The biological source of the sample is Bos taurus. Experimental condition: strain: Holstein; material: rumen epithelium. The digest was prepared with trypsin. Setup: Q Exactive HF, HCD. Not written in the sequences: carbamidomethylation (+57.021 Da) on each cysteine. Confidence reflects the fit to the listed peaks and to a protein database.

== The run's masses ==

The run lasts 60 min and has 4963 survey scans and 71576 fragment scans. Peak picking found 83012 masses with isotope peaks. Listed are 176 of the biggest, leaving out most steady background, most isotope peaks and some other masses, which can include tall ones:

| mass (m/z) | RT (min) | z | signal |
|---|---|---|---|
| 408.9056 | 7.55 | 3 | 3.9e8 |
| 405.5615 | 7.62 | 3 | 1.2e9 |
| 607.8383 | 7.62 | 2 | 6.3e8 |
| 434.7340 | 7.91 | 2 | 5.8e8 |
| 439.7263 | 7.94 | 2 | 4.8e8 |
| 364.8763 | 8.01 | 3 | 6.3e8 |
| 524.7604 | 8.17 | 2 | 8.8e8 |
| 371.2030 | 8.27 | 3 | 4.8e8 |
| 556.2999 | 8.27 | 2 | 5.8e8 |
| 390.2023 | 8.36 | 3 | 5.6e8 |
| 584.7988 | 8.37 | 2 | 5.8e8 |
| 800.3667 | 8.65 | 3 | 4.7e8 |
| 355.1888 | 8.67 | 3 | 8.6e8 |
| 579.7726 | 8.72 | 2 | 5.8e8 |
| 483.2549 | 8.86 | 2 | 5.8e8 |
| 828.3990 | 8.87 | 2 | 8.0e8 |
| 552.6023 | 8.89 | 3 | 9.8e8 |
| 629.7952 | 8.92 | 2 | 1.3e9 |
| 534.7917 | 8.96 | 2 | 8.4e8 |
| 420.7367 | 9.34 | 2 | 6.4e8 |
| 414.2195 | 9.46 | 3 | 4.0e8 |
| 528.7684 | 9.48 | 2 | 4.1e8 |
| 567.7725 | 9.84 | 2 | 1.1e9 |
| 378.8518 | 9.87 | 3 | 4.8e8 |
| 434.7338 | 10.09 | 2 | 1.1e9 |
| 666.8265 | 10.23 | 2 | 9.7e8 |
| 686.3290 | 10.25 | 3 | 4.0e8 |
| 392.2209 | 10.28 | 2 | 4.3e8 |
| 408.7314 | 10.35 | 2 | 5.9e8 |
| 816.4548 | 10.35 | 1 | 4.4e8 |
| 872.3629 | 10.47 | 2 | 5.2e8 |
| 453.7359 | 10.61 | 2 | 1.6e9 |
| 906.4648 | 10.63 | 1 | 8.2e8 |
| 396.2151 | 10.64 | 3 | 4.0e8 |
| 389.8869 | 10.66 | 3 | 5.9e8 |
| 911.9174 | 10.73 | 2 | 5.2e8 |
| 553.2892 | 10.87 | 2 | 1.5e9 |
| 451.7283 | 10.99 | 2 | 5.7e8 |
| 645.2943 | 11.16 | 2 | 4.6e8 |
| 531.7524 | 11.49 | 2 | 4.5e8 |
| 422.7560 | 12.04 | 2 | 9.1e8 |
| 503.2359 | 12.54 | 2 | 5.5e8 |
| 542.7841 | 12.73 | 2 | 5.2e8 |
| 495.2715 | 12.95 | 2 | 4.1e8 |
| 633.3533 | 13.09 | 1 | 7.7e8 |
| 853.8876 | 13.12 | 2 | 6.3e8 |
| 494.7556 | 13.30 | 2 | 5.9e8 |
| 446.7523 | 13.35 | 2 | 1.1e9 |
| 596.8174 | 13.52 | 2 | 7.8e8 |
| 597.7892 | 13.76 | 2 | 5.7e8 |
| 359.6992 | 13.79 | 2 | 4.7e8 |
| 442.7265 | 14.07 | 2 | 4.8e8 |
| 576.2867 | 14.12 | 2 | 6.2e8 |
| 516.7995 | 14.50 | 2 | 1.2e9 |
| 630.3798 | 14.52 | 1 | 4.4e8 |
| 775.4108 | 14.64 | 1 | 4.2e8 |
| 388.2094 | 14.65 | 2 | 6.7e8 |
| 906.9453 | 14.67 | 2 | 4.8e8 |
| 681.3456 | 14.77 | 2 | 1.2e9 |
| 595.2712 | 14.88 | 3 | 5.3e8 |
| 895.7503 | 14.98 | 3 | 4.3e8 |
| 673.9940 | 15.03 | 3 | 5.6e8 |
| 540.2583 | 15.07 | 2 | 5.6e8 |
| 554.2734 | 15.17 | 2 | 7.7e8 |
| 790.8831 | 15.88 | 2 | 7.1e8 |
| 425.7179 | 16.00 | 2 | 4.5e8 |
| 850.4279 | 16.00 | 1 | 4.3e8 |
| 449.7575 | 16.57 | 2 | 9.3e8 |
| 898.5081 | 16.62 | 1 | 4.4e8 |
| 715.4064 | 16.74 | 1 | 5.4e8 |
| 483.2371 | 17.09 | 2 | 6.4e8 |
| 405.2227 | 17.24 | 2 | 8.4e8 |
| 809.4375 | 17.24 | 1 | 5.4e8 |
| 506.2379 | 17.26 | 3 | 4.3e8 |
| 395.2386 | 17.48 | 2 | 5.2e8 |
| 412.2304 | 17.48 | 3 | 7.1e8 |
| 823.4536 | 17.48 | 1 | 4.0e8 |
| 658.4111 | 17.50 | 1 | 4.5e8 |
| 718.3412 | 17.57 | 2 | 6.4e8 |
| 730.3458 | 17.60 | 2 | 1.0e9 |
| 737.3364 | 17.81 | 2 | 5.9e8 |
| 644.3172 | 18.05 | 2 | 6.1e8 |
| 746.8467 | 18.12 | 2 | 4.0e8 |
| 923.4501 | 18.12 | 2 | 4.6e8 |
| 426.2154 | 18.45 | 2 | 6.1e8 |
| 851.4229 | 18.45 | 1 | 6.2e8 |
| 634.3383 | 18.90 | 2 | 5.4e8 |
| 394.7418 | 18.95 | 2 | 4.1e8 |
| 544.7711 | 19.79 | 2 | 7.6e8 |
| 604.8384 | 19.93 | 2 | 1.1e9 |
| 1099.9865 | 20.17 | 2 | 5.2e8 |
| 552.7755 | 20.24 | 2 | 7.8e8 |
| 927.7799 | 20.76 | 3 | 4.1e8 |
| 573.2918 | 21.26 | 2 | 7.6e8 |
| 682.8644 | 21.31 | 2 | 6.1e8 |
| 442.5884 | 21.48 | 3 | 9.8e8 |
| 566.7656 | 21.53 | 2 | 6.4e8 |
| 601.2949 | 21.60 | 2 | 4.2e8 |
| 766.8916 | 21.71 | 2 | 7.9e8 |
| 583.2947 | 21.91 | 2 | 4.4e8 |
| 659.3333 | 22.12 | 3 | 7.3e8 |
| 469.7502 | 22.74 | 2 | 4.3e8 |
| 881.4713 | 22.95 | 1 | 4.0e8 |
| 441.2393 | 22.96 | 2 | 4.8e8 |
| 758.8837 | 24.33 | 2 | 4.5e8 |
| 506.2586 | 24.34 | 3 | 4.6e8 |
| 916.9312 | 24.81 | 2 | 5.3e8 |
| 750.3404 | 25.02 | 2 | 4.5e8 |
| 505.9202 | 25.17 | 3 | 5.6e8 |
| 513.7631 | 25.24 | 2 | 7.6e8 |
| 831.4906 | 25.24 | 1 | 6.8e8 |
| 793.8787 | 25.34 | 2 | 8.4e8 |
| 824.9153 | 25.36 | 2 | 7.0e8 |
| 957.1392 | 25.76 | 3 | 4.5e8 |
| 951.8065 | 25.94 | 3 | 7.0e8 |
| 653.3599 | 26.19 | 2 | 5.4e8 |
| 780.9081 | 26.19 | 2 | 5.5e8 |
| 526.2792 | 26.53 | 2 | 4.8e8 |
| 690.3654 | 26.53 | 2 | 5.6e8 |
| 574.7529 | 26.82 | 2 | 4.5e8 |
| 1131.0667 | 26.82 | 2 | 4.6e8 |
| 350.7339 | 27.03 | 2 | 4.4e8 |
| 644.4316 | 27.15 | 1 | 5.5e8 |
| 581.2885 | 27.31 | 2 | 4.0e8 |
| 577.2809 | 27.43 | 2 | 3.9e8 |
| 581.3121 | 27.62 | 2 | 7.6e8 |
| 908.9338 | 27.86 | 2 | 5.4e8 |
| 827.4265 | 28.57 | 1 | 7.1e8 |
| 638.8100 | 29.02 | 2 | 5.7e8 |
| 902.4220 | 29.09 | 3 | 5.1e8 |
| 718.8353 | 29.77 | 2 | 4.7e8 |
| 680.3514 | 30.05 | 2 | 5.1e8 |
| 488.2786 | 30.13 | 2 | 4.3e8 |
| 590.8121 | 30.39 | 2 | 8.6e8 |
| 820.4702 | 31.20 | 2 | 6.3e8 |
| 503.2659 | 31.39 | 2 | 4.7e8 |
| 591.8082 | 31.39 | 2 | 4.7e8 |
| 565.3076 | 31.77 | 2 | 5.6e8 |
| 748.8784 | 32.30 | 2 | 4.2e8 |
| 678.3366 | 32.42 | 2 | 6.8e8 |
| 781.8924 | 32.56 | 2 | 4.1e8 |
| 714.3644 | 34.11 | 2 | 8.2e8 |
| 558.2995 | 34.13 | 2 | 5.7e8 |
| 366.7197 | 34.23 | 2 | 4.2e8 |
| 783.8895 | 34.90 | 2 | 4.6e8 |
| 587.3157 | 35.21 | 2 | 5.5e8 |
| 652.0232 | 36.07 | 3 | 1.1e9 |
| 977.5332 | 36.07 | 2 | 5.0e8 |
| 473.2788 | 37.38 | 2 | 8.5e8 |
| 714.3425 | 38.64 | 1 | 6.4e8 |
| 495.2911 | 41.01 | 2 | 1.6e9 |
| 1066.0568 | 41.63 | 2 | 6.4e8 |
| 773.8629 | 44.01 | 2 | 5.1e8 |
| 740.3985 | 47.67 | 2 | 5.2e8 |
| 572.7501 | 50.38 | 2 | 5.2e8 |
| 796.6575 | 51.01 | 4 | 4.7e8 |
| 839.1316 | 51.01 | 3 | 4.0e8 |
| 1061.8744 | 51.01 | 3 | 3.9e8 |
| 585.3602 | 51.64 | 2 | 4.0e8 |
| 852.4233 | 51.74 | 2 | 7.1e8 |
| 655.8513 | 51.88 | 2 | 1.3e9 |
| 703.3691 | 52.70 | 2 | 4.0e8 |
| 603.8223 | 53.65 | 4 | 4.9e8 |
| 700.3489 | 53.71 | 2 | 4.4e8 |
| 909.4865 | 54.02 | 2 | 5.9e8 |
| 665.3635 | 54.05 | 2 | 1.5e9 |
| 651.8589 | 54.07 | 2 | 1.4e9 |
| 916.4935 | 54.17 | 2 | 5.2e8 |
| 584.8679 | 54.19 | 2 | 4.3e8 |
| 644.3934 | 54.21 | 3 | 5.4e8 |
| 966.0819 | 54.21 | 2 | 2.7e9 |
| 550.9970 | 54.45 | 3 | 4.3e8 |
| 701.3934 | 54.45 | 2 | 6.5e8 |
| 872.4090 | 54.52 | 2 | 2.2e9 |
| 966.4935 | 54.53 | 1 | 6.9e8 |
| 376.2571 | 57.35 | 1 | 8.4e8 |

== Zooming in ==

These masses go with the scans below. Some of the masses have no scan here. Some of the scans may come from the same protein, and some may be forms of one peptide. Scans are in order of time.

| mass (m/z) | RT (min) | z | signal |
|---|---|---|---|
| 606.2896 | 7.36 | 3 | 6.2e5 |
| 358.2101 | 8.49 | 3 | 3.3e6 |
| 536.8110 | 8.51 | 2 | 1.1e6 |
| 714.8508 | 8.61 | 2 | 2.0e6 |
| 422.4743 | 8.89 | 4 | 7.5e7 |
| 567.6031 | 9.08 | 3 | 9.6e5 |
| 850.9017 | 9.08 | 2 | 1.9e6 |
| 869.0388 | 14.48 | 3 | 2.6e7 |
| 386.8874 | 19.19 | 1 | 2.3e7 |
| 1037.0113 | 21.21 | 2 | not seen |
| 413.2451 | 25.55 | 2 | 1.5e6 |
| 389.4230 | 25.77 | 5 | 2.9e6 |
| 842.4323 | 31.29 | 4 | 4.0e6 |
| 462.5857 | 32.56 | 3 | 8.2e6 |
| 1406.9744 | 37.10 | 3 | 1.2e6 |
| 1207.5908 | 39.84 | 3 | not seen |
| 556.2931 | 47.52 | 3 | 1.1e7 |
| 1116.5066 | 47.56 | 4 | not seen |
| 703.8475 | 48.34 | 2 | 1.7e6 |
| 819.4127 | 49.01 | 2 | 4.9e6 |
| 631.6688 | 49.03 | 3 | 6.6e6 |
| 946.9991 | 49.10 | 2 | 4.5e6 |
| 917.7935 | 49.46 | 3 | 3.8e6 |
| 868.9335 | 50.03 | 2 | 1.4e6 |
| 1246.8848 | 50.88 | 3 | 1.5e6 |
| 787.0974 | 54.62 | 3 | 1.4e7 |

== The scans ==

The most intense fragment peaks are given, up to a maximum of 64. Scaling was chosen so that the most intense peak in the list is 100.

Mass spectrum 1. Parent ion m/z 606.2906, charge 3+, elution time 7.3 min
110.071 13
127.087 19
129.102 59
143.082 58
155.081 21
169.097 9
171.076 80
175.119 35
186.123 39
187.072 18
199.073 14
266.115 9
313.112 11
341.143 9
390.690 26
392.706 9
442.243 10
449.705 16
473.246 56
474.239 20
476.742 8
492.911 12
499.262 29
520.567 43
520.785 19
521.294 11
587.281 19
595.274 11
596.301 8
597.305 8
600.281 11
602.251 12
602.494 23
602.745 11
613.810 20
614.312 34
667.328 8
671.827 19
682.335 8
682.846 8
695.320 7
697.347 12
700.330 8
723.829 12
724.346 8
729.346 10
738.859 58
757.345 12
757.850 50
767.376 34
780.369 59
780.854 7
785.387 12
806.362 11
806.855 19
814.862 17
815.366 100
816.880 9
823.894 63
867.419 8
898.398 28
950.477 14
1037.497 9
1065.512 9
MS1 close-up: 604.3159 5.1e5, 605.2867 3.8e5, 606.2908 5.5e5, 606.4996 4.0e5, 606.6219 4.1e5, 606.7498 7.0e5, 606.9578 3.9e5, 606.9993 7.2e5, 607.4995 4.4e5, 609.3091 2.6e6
Interpretation: GP(ox)P(ox)GP(ox)P(ox)GKDGLP(ox)GHP(ox)GQR 0.75
Source protein: Collagen type V alpha 1 chain (COL5A1, A0AAA9TLZ9) (or a close relative), if the peptide is right
Labelled peaks: imm. H (110.071); a2 (143.082); b2 (171.076); y1 (175.119); GK internal (186.123); b3-18 (266.115); b4 (341.143); y7^2 (390.690); y4 (473.246); y17^3 (587.281); b13-18^2 (595.274); y11^2 (597.305); precursor-18^3 (600.281); y6 (667.328); y13^2 (682.335); b15^2 (729.346); y14^2 (738.859); b16^2 (757.850); y15^2 (767.376); y7 (780.369); y16^2 (823.894); y9 (950.477); b11 (1037.497); y10 (1065.512)

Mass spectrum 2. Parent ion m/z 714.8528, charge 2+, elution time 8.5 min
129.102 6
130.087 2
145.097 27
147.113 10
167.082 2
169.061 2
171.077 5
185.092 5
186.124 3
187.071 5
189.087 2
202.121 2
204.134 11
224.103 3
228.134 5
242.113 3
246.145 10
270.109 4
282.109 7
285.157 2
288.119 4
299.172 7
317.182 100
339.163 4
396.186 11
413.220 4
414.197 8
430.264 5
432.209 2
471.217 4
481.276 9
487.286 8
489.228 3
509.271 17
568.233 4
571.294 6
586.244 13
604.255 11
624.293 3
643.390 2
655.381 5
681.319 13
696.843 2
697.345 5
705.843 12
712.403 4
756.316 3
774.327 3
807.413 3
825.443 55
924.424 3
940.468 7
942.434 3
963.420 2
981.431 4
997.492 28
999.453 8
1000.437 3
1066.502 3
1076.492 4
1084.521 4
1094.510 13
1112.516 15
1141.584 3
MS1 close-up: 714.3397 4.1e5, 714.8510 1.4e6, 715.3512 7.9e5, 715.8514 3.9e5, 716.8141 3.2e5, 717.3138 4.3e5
Interpretation: no confident match

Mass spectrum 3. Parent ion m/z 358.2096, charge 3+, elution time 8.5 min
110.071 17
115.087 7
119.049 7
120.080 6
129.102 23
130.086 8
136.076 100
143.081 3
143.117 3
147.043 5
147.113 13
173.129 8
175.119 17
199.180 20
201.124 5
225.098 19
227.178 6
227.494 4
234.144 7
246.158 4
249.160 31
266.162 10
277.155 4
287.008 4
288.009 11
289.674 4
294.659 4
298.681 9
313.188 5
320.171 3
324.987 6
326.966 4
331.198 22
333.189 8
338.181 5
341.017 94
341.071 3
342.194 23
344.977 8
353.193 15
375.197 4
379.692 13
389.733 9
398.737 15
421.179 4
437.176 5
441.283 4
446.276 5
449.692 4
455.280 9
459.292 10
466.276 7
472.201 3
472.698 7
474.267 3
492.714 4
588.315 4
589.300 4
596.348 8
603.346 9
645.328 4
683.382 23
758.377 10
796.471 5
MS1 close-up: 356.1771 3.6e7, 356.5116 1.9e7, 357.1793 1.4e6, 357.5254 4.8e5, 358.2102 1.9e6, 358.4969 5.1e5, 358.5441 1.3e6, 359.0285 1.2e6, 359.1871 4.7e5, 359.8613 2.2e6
Interpretation: YLLSHKPSK 0.99
Source protein: ABO blood group (Transferase A, alpha 1-3-N-acetylgalactosaminyltransferase; transferase B, alpha 1-3-galactosyltransferase) (ABO, A0JND7)
Labelled peaks: imm. H (110.071); y1-18 (129.102); y1-17 (130.086); imm. Y (136.076); y1 (147.113); LS-28 internal (173.129); LS internal (201.124); SH internal (225.098); y2 (234.144); a2 (249.160); y7^3 (266.162); b2 (277.155); y5-18^2 (289.674); y5^2 (298.681); y3-18 (313.188); LSH-18 internal (320.171); y3 (331.198); y6-18^2 (333.189); LSH internal (338.181); y6^2 (342.194); SHK internal (353.193); y7-18^2 (389.733); y7^2 (398.737); y4-18 (441.283); y8-18^2 (446.276); y8^2 (455.280); y4 (459.292); LSHK internal (466.276); y5 (596.348); y6 (683.382); y7 (796.471)

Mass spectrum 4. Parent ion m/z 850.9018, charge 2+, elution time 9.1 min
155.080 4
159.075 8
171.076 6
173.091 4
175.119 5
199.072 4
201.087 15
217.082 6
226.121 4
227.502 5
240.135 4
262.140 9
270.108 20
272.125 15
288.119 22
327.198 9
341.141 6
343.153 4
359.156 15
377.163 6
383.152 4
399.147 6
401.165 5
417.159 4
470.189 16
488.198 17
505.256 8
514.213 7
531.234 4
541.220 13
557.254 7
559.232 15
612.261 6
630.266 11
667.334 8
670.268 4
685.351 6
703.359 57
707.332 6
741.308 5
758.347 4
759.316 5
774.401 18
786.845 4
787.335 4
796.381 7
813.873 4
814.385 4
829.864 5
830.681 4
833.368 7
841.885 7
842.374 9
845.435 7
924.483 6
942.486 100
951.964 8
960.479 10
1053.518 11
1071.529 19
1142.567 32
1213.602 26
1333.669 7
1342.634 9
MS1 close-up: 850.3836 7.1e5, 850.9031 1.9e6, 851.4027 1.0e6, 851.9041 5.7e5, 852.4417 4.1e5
Interpretation: ASEAEAAEPAAPTKDDK 0.99
Source protein: Brain acid soluble protein 1 (BASP1, P80724)
Labelled peaks: b2 (159.075); EA-28 internal (173.091); SE-18 internal (199.072); EA internal (201.087); SE internal (217.082); PAA internal (240.135); y2 (262.140); b3-18 (270.108); AEA internal (272.125); b3 (288.119); b4-18 (341.141); b4 (359.156); y3 (377.163); EAEA internal (401.165); SEAE internal (417.159); b5-18 (470.189); b5 (488.198); y4 (505.256); b6-18 (541.220); PTKDD internal (557.254); b6 (559.232); b7-18 (612.261); b7 (630.266); y6-18 (685.351); y6 (703.359); b8-18 (741.308); b8 (759.316); y7 (774.401); precursor-18^2 (841.885); precursor-17^2 (842.374); y8 (845.435); y9-18 (924.483); y9 (942.486); y10-18 (1053.518); y10 (1071.529); y11 (1142.567); y12 (1213.602); y13 (1342.634)

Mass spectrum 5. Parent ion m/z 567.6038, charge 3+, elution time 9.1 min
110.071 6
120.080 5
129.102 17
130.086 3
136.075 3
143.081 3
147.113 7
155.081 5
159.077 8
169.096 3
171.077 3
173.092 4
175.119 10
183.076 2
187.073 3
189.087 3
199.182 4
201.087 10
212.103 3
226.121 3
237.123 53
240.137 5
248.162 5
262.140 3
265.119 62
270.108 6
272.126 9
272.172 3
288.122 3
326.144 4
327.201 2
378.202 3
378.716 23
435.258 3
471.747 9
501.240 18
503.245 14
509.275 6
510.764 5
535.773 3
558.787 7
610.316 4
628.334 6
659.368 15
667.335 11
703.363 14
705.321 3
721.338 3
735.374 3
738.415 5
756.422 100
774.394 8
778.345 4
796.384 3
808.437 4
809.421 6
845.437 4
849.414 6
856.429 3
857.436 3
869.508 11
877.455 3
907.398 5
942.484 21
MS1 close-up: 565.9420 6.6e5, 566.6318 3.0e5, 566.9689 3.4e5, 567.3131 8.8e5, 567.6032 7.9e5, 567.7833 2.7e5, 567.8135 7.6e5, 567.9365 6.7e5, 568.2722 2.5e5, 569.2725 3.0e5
The same neutral mass as scan 4, at another charge and at about the same time. Shared peaks include scan 4's b2, b3, y2, y6, y7, y8 and y9.
Interpretation: ASEAEAAEPAAPTKDDK 0.90
Source protein: Brain acid soluble protein 1 (BASP1, P80724)
Labelled peaks: y1-18 (129.102); y1-17 (130.086); y1 (147.113); b2 (159.077); y3^2 (189.087); y2 (262.140); b3-18 (270.108); b3 (288.122); y9^2 (471.747); y6 (703.363); y7 (774.394); y8 (845.437); y9 (942.484)

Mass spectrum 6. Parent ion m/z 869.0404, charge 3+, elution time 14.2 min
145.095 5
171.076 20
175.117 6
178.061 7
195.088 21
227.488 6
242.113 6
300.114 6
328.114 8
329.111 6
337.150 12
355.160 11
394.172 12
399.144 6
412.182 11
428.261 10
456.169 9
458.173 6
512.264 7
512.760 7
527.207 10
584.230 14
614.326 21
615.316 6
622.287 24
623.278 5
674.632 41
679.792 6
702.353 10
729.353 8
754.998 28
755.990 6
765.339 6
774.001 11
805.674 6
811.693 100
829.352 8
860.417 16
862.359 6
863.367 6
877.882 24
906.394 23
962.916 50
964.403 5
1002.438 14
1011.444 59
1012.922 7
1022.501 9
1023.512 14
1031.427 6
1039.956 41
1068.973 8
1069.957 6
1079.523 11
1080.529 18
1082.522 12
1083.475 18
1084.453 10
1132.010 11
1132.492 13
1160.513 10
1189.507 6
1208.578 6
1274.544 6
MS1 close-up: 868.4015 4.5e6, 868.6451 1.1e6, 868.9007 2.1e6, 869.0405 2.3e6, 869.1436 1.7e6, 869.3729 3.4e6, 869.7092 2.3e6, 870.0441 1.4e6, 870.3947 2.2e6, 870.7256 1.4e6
Interpretation: GDP(ox)GPSGPP(ox)GPP(ox)GEDGERGDDGEVGPR 0.70
Source protein: Collagen type V alpha 1 chain (COL5A1, A0AAA9TLZ9), if the peptide is right
Labelled peaks: P(ox)G internal (171.076); y1 (175.117); GPS internal (242.113); P(ox)GPS internal (355.160); P(ox)GPSG internal (412.182); y4 (428.261); b6 (527.207); b7 (584.230); y6 (614.326); y12^2 (622.287); y13^2 (679.792); y7 (729.353); y25^3 (811.693); y16^2 (829.352); precursor-17^3 (863.367); y17^2 (877.882); y18^2 (906.394); y19^2 (962.916); y20-18^2 (1002.438); y20^2 (1011.444); y21^2 (1039.956); y22^2 (1083.475); y23^2 (1132.010); y24^2 (1160.513); y26^2 (1274.544)

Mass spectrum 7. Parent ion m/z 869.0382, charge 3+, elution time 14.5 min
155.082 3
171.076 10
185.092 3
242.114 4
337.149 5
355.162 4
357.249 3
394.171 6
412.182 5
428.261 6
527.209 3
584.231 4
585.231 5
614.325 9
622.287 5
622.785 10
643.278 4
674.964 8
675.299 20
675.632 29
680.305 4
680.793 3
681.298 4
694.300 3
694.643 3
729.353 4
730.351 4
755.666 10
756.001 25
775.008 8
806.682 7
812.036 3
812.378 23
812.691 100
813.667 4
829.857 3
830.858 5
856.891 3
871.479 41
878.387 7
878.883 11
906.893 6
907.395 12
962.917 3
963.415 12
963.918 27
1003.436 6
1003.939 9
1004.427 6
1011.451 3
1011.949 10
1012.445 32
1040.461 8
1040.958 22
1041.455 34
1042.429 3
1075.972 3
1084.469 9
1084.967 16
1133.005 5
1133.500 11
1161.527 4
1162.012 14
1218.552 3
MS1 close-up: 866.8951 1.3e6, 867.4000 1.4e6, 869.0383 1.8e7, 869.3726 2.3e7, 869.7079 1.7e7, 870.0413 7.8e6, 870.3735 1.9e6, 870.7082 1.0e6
Interpretation: GDP(ox)GPSGPP(ox)GPP(ox)GEDGERGDDGEVGPR 0.30
Source protein: Collagen type V alpha 1 chain (COL5A1, A0AAA9TLZ9), if the peptide is right
Labelled peaks: y4 (428.261); b6 (527.209); b7 (584.231); y6 (614.325); y12^2 (622.287); y7 (729.353); y19^2 (962.917); y20^2 (1011.451)

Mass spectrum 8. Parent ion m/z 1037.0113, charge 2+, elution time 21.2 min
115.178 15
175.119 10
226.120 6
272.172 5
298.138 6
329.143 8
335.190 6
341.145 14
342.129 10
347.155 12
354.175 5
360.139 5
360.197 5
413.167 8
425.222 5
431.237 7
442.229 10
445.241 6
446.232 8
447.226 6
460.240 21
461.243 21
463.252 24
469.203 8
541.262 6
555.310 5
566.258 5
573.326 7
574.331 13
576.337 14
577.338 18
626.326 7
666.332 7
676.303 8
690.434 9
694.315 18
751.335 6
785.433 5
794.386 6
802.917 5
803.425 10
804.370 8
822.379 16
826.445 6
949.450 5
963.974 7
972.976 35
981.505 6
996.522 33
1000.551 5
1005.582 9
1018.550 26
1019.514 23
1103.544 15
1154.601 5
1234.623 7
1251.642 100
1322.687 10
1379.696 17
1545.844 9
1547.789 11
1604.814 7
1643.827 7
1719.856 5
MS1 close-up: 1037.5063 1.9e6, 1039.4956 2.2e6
Interpretation: unknown

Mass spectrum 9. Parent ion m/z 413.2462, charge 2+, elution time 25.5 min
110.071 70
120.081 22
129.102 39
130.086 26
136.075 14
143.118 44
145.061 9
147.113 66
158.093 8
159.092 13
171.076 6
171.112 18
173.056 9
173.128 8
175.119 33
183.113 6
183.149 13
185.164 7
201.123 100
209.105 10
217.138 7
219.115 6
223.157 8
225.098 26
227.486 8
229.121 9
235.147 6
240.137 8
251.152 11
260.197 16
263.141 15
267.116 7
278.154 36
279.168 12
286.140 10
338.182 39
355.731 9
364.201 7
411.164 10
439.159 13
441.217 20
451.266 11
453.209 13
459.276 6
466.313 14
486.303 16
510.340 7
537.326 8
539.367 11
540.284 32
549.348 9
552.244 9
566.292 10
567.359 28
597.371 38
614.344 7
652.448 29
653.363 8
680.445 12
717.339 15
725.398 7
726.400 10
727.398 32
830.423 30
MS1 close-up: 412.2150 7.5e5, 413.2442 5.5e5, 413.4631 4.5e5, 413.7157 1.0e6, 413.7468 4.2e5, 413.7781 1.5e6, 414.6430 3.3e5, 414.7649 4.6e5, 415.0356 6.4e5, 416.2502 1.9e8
Interpretation: DLSHILK 0.90
Source protein: Syntaxin-binding protein 1 (STXBP2, F1MHC2)
Labelled peaks: imm. H (110.071); y1-18 (129.102); y1-17 (130.086); y1 (147.113); a2 (201.123); b2 (229.121); y2 (260.197); LSH internal (338.182); y6^2 (355.731); LSHI internal (451.266); b4 (453.209); y4 (510.340); b5 (566.292); y5 (597.371)

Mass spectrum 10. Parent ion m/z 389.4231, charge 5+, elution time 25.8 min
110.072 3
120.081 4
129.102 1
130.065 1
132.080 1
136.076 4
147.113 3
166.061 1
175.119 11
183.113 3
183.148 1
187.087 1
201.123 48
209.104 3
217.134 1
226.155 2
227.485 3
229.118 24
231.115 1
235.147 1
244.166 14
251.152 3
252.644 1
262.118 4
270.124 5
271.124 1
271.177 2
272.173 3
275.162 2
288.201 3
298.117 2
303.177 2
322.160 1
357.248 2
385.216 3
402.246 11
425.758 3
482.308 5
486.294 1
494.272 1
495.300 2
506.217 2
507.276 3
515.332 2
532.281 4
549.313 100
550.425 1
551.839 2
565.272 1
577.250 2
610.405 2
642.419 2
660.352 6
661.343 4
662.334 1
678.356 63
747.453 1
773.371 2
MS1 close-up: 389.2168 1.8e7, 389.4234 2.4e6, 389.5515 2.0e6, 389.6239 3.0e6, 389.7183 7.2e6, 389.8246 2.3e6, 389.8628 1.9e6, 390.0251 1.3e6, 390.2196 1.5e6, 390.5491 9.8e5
Interpretation: ILHGEQYLELHKPIPR 0.99
Source protein: Peroxisomal multifunctional enzyme type 2 (HSD17B4, A0AAA9TEQ9)
Labelled peaks: imm. H (110.072); imm. Y (136.076); y1 (175.119); y2 (272.173); y4 (482.308); y8-18^2 (486.294); y8^2 (495.300); b5-18 (532.281); y9^2 (551.839); y5 (610.405); b6-18 (660.352); b6 (678.356); y6 (747.453)

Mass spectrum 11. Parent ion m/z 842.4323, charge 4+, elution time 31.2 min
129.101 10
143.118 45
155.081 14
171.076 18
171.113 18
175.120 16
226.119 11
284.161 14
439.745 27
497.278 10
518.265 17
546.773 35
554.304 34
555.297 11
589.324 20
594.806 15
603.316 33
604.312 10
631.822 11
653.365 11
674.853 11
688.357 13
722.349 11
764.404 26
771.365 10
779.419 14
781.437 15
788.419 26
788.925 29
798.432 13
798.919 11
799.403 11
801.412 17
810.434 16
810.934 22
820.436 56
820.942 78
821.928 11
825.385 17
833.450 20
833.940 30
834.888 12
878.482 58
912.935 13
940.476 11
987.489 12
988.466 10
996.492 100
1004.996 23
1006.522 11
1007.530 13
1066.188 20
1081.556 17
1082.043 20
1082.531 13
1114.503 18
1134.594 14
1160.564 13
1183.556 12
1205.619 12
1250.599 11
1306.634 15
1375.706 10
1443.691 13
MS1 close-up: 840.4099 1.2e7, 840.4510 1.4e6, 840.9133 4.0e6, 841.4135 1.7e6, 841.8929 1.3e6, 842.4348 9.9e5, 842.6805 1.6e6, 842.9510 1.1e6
Interpretation: unknown

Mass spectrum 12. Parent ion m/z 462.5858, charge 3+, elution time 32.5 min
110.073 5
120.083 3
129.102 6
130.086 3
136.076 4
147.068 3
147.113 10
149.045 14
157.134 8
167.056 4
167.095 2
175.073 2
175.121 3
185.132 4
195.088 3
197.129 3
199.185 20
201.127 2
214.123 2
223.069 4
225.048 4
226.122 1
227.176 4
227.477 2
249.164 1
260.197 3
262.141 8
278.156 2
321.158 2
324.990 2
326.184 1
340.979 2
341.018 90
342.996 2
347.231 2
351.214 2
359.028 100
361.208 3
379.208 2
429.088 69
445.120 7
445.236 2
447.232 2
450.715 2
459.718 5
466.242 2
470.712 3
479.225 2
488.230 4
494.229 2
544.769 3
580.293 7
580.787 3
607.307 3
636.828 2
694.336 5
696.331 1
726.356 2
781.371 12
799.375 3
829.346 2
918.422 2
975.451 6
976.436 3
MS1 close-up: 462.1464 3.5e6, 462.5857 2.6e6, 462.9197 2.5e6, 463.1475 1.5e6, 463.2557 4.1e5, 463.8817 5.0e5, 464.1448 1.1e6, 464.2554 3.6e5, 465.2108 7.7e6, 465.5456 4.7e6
Interpretation: IIALGHSGFEVDK 0.99
Source protein: 5'-nucleotidase (NT5E, Q05927)
Labelled peaks: imm. H (110.073); imm. F (120.083); y1-18 (129.102); y1-17 (130.086); y1 (147.113); b2 (227.176); y2 (262.141); y3 (361.208); y8-18^2 (450.715); y8^2 (459.718); y9-18^2 (479.225); y9^2 (488.230); y10^2 (544.769); y11^2 (580.293); y12^2 (636.828); y6 (694.336); y7 (781.371); y8 (918.422); y9 (975.451)

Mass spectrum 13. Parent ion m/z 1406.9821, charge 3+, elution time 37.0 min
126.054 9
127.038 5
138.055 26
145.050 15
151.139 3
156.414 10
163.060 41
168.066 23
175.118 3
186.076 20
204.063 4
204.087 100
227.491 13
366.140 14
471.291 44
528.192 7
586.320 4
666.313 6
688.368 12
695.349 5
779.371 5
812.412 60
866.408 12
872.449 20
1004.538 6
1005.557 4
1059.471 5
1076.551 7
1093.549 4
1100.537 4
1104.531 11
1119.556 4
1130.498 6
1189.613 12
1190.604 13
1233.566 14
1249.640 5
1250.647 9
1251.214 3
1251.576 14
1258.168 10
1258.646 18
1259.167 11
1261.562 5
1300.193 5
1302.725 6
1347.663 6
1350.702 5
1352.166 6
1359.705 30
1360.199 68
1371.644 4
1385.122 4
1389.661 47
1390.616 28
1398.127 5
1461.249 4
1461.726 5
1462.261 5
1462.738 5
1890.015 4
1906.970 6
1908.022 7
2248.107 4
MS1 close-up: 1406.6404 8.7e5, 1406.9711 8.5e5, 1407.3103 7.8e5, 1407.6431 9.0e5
Interpretation: GNVVTSHGNPILLNSSIPEDPNIK plus an N-glycan near 1703 Da; its composition is open, taking the precursor as the M+1 isotope peak 0.90
Source protein: 5'-nucleotidase (NT5E, Q05927)
Labelled peaks: HexNAc fragment oxonium (138.055); HexNAc-2H2O oxonium (168.066); HexNAc-H2O oxonium (186.076); HexNAc oxonium (204.087); HexHexNAc oxonium (366.140); y4 (471.291); Hex2HexNAc oxonium (528.192); y5 (586.320); PEDPNI internal (666.313); b7 (695.349); y7 (812.412); b9 (866.408); b11 (1076.551); b22-18^2 (1119.556); b12 (1189.613); Y0^2 (1258.168); b13 (1302.725); Y1^2 (1359.705); Y1^2 13C (1360.199); Y2^2 (1461.249)

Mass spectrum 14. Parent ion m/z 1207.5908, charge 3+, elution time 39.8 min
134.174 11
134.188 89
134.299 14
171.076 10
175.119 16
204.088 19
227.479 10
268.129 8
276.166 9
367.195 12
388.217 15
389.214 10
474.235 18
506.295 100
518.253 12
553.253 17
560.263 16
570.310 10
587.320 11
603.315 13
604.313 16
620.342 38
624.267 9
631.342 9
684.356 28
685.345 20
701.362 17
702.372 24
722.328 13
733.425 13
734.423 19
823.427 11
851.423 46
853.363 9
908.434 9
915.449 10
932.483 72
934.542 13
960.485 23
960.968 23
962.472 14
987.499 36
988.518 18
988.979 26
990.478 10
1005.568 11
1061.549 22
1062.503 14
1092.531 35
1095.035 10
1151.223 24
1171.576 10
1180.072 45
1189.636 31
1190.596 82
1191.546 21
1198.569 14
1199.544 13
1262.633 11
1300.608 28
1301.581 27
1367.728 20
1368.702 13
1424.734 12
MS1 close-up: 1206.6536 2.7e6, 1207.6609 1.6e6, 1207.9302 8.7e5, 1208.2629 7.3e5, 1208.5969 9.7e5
Interpretation: unidentified

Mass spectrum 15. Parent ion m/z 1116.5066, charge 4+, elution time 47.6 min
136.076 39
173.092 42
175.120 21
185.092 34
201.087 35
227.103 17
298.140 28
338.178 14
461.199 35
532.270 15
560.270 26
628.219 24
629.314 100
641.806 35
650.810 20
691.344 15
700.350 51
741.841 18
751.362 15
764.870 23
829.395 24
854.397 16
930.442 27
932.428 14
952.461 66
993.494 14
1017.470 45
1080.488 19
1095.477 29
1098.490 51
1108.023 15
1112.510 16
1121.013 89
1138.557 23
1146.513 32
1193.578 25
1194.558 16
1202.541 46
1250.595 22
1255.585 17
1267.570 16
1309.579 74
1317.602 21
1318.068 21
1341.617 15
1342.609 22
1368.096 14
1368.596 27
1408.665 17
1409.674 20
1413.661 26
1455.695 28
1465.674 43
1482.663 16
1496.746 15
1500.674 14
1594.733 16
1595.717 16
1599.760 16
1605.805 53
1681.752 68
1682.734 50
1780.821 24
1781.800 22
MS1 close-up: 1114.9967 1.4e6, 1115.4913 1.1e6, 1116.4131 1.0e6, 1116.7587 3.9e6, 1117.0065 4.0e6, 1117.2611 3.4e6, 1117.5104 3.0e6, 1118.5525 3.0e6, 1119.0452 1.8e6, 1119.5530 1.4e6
Interpretation: AEPSPSREPELGYSVETTEYPEAYVSEGVYESTEAPGHYR 0.99
Source protein: Src substrate cortactin (CTTN, Q1RMR3)
Labelled peaks: imm. Y (136.076); a2 (173.092); y1 (175.120); PS internal (185.092); b2 (201.087); EP internal (227.103); b3 (298.140); y2 (338.178); YPEA internal (461.199); y4 (532.270); PELGY internal (560.270); y5 (629.314); y6 (700.350); b14-18^2 (741.841); y7 (829.395); b8 (854.397); y8 (930.442); y9 (1017.470); b10 (1080.488); y20-17^2 (1112.510); y20^2 (1121.013); y10 (1146.513); b11 (1193.578); y21^2 (1202.541); b12 (1250.595); y11 (1309.579); y23^2 (1317.602); y24^2 (1368.096); y24^2 13C (1368.596); y12 (1408.665); y12 13C (1409.674); b13 (1413.661); y13 (1465.674); b14-18 (1482.663); b14 (1500.674); y14 (1594.733); b15 (1599.760); y15 (1681.752); y16 (1780.821)

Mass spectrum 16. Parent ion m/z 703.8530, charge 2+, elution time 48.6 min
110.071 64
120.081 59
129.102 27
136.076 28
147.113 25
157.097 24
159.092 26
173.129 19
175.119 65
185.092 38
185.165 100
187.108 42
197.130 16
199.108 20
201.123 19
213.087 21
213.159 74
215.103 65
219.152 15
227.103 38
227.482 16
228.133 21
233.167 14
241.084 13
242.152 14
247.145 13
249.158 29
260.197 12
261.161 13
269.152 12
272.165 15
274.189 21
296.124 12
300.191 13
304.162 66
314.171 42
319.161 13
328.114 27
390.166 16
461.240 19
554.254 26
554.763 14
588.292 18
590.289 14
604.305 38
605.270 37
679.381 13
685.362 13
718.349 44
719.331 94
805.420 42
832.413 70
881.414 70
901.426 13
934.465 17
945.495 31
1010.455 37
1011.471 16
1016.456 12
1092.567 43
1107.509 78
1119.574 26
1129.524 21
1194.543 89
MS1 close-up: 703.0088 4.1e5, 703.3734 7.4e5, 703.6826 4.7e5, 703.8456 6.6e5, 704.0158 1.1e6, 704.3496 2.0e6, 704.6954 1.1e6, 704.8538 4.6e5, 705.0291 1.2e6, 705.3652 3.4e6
Interpretation: VLSPEYLWDER 0.99
Source protein: ABO blood group (Transferase A, alpha 1-3-N-acetylgalactosaminyltransferase; transferase B, alpha 1-3-galactosyltransferase) (ABO, A0JND7)
Labelled peaks: imm. Y (136.076); imm. W (159.092); y1 (175.119); a2 (185.165); b2 (213.159); b3 (300.191); y2 (304.162); PEY internal (390.166); y8^2 (554.254); y4 (605.270); y5 (718.349); y6 (881.414); y7 (1010.455); y8 (1107.509); y9 (1194.543)
Likely interfering peptide: DVVFLIDGSEGVR, charge 2, m/z 703.37; its peaks: b2 (215.103); y2 (274.189); b3 (314.171); b4 (461.240); y6 (604.305); y7 (719.331); y8 (832.413); y9 (945.495); y10 (1092.567)

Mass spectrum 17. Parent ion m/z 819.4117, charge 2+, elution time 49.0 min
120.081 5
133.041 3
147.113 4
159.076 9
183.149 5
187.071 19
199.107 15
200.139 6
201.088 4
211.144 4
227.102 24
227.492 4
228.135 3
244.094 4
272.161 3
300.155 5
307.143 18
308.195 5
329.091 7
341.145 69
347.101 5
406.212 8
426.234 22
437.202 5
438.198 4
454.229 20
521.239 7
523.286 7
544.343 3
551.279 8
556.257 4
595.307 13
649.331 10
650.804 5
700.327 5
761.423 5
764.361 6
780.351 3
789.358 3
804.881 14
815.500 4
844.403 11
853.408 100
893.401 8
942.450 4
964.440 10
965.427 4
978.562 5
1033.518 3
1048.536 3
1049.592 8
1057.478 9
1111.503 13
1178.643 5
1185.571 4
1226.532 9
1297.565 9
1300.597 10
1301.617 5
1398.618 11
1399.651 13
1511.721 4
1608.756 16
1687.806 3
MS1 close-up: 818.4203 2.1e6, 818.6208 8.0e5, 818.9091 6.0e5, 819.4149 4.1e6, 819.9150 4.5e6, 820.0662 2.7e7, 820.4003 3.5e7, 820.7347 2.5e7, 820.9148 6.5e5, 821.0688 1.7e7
Interpretation: EGCLEAYTGIVQGLK 0.90
Source protein: Importin subunit beta-1 (KPNB1, E1BFV0)
Labelled peaks: imm. C(cam) (133.041); y1 (147.113); a2 (159.076); b2 (187.071); b3-18 (329.091); b3 (347.101); y5 (544.343); y8 (815.500); y9 (978.562); y10 (1049.592); y11 (1178.643)
Likely interfering peptide: DAIPENLPPLTADFAEDKDVCK, charge 3, m/z 820.07; its peaks: b3 (300.155); y2 (307.143); y3 (406.212); y4 (521.239); y5 (649.331); y6 (764.361); y7 (893.401); y8 (964.440); y9 (1111.503); y10 (1226.532); y11 (1297.565); y12 (1398.618); y14 (1608.756)

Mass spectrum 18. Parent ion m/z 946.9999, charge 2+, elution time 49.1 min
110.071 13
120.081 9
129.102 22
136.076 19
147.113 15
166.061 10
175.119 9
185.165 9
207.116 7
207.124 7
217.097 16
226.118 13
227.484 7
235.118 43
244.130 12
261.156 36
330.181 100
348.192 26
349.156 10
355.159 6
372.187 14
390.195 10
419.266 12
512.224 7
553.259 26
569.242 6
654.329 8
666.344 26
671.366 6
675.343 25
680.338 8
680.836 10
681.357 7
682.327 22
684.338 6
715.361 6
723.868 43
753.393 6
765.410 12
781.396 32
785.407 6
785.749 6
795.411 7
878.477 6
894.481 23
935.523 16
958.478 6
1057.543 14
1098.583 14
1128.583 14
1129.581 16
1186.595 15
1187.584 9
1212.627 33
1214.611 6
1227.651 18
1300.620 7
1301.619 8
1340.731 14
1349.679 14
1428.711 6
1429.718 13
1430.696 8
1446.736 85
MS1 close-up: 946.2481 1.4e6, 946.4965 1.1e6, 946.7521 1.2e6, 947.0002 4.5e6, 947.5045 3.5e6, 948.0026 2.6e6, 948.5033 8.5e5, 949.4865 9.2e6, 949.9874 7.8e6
Interpretation: FSLVPHNYGLVLYENK 0.99
Source protein: Protein Niban 2 (NIBAN2, A0AAA9RW37)
Labelled peaks: imm. H (110.071); imm. F (120.081); y1-18 (129.102); imm. Y (136.076); y1 (147.113); a2 (207.116); PH-28 internal (207.124); b2-18 (217.097); PH internal (235.118); y2-17 (244.130); y2 (261.156); b3-18 (330.181); b3 (348.192); y3-18 (372.187); y3 (390.195); PHNY internal (512.224); y4 (553.259); PHNYG internal (569.242); y5 (666.344); y11^2 (675.343); PHNYGL internal (682.327); y12-17^2 (715.361); y12^2 (723.868); y6 (765.410); b7 (795.411); y8 (935.523); b8 (958.478); y9 (1098.583); b10 (1128.583); b10 13C (1129.581); y10 (1212.627); b11 (1227.651); b12 (1340.731); y11 (1349.679); y12-18 (1428.711); y12-17 (1429.718); y12 (1446.736)

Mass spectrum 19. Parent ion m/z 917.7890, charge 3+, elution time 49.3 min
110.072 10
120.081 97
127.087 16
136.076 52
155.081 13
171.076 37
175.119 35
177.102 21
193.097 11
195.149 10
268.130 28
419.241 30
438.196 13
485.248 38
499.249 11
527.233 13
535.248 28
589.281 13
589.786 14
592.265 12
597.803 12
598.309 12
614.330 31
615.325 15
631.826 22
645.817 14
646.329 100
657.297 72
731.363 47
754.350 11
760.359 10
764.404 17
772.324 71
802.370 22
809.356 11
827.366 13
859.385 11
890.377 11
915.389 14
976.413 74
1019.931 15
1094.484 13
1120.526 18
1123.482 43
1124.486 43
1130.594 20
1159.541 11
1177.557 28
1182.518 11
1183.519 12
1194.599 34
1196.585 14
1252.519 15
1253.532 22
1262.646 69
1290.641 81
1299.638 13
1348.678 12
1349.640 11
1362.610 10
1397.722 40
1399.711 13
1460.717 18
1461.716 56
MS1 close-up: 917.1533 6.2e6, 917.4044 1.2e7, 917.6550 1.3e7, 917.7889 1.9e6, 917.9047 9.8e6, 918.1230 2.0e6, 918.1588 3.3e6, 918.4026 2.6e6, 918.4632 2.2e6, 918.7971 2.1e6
Interpretation: GPP(ox)GRP(ox)GLP(ox)GADGLP(ox)GPP(ox)GTM(ox)LMLPFR 0.30
Source protein: Collagen type V alpha 1 chain (COL5A1, A0AAA9TLZ9), if the peptide is right
Labelled peaks: imm. F (120.081); a2 (127.087); b2 (155.081); y1 (175.119); b3 (268.130); y3 (419.241); P(ox)GPP(ox)G internal (438.196); b13^2 (589.281); b13^2 13C (589.786); y10^2 (597.803); y10^2 13C (598.309); y11-64^2 (614.330); b14^2 (645.817); y11^2 (646.329); y13^2 (731.363); b8 (764.404); b12 (1120.526); y10-64 (1130.594); b13-18 (1159.541); b13 (1177.557); y10 (1194.599); a14 (1262.646); b14 (1290.641); y12 (1348.678); y13-64 (1397.722); b16 (1460.717); y13 (1461.716)

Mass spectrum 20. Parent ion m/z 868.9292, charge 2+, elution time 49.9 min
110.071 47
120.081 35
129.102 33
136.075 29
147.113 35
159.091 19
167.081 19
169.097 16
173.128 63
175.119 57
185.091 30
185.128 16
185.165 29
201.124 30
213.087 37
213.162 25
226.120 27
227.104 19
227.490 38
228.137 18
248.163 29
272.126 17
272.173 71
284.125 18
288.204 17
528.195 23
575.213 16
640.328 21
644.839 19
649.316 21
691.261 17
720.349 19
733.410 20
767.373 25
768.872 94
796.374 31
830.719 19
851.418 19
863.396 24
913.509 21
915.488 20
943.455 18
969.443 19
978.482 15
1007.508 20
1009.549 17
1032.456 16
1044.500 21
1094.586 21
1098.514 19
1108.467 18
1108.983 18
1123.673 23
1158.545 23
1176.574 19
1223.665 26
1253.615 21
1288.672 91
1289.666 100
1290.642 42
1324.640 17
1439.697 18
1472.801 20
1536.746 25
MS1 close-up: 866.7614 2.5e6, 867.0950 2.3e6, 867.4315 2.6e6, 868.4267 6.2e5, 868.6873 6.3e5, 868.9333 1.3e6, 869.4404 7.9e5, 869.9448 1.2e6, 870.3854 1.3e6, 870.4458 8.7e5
Interpretation: SLPDAEDYIKDLETK 0.99
Source protein: Cartilage-associated protein (CRTAP, E1BJ75)
Labelled peaks: y1-18 (129.102); imm. Y (136.075); y1 (147.113); a2 (173.128); b2 (201.124); y2 (248.163); PDA internal (284.125); PDAED internal (528.195); PDAEDY internal (691.261); y12^2 (720.349); y6 (733.410); y13^2 (768.872); y8 (1009.549); y10 (1253.615); y12 (1439.697); y13 (1536.746)

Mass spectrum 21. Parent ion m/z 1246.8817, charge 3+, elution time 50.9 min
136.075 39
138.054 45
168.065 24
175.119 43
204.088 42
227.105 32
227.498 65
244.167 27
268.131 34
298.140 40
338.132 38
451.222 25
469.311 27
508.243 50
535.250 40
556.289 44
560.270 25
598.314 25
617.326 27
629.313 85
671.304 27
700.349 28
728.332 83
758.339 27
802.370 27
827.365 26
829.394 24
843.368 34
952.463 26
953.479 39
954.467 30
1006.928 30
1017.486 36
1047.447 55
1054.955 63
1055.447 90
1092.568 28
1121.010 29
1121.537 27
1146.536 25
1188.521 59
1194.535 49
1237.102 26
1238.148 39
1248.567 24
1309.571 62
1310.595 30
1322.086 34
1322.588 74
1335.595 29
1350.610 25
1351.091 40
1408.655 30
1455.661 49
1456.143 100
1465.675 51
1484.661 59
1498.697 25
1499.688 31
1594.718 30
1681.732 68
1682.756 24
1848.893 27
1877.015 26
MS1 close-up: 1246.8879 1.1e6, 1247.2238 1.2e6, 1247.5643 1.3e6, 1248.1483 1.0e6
Compared with scan 15, this peptide measures about 724.37 Da lighter. Recurring here: that scan's y9, y10, y11, y12, y13, y14, y15 and y20^2.
Interpretation: EPELGYSVETTEYPEAYVSEGVYESTEAPGHYR 0.90
Source protein: Src substrate cortactin (CTTN, Q1RMR3)
Labelled peaks: imm. Y (136.075); y1 (175.119); b2 (227.105); PEA internal (298.140); b3-18 (338.132); b4-18 (451.222); b5-18 (508.243); PELGY internal (560.270); y5 (629.313); b6-18 (671.304); y6 (700.349); b7-18 (758.339); y7 (829.394); y9 (1017.486); y20^2 (1121.010); y10 (1146.536); b11-18 (1188.521); y11 (1309.571); b12 (1335.595); y12 (1408.655); y13 (1465.675); y14 (1594.718); y15 (1681.732)

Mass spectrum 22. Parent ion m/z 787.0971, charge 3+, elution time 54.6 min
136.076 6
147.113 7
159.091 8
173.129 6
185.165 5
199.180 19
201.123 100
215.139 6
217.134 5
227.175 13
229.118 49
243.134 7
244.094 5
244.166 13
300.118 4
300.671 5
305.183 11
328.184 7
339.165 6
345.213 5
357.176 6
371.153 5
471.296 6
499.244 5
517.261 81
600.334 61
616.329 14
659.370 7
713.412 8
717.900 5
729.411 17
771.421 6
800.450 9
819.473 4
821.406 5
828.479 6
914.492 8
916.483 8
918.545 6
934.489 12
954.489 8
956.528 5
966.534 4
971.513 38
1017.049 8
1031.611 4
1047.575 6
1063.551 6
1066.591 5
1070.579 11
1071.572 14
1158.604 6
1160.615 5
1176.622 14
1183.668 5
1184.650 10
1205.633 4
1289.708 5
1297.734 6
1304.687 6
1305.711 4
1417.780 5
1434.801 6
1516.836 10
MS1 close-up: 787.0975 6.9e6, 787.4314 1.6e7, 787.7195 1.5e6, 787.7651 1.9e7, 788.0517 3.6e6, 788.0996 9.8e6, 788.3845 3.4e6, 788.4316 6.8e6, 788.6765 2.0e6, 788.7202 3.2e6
Interpretation: ILTSLDQYLELVGNSLPGTTPK 0.99
Source protein: Protein Niban 2 (NIBAN2, A0AAA9RW37)
Labelled peaks: imm. Y (136.076); y1 (147.113); a2 (199.180); b2 (227.175); y2 (244.166); y6^2 (300.671); y3-17 (328.184); y3 (345.213); LDQ internal (357.176); y6 (600.334); y7 (713.412); b7 (771.421); y8 (800.450); y9 (914.492); y17^2 (916.483); b8 (934.489); y10-17 (954.489); y10 (971.513); b9 (1047.575); y11 (1070.579); b10-18 (1158.604); b10 (1176.622); y12 (1183.668); b11 (1289.708)

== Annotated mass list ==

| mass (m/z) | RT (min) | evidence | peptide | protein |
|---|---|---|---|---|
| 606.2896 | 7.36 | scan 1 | GP(ox)P(ox)GP(ox)P(ox)GKDGLP(ox)GHP(ox)GQR (uncertain) | COL5A1 (or a close relative), if the peptide is right |
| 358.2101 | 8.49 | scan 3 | YLLSHKPSK | ABO |
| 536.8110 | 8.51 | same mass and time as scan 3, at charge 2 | YLLSHKPSK | ABO |
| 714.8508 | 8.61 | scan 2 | unknown | - |
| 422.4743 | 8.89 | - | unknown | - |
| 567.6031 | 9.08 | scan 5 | ASEAEAAEPAAPTKDDK | BASP1 |
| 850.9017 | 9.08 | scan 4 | ASEAEAAEPAAPTKDDK | BASP1 |
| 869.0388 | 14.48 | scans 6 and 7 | GDP(ox)GPSGPP(ox)GPP(ox)GEDGERGDDGEVGPR (uncertain) | COL5A1, if the peptide is right |
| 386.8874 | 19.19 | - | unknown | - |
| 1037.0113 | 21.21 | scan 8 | unknown | - |
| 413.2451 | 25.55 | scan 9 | DLSHILK | STXBP2 |
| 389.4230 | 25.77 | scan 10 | ILHGEQYLELHKPIPR | HSD17B4 |
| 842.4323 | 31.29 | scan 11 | unknown | - |
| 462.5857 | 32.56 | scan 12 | IIALGHSGFEVDK | NT5E |
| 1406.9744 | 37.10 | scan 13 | GNVVTSHGNPILLNSSIPEDPNIK, glycosylated (about 1703 Da of glycan, composition uncertain), taking the precursor as the M+1 isotope peak | NT5E |
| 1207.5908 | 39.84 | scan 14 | unknown | - |
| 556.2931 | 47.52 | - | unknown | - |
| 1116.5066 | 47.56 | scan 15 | AEPSPSREPELGYSVETTEYPEAYVSEGVYESTEAPGHYR | CTTN |
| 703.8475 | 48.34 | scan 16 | VLSPEYLWDER | ABO |
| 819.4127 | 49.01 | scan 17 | EGCLEAYTGIVQGLK | KPNB1 |
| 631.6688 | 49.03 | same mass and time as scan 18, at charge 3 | FSLVPHNYGLVLYENK | NIBAN2 |
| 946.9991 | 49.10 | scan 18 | FSLVPHNYGLVLYENK | NIBAN2 |
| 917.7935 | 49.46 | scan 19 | GPP(ox)GRP(ox)GLP(ox)GADGLP(ox)GPP(ox)GTM(ox)LMLPFR (only a guess) | COL5A1, if the peptide is right |
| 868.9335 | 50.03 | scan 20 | SLPDAEDYIKDLETK | CRTAP |
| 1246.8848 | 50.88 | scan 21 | EPELGYSVETTEYPEAYVSEGVYESTEAPGHYR | CTTN |
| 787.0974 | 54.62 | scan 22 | ILTSLDQYLELVGNSLPGTTPK | NIBAN2 |

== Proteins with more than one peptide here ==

- Scans 3 and 16: 2 peptides of ABO blood group (Transferase A, alpha 1-3-N-acetylgalactosaminyltransferase; transferase B, alpha 1-3-galactosyltransferase) (ABO, A0JND7). These scans cover residues 317-336 of its 361 residues.
- Scans 12 and 13: 2 peptides of 5'-nucleotidase (NT5E, Q05927). These scans cover residues 215-227 and 298-321 of its 574 residues.
- Scans 15 and 21: 2 peptides of Src substrate cortactin (CTTN, Q1RMR3). These scans cover residues 429-468 of its 538 residues.
- Scans 18 and 22: 2 peptides of Protein Niban 2 (NIBAN2, A0AAA9RW37). These scans cover residues 229-244 and 264-285 of its 885 residues.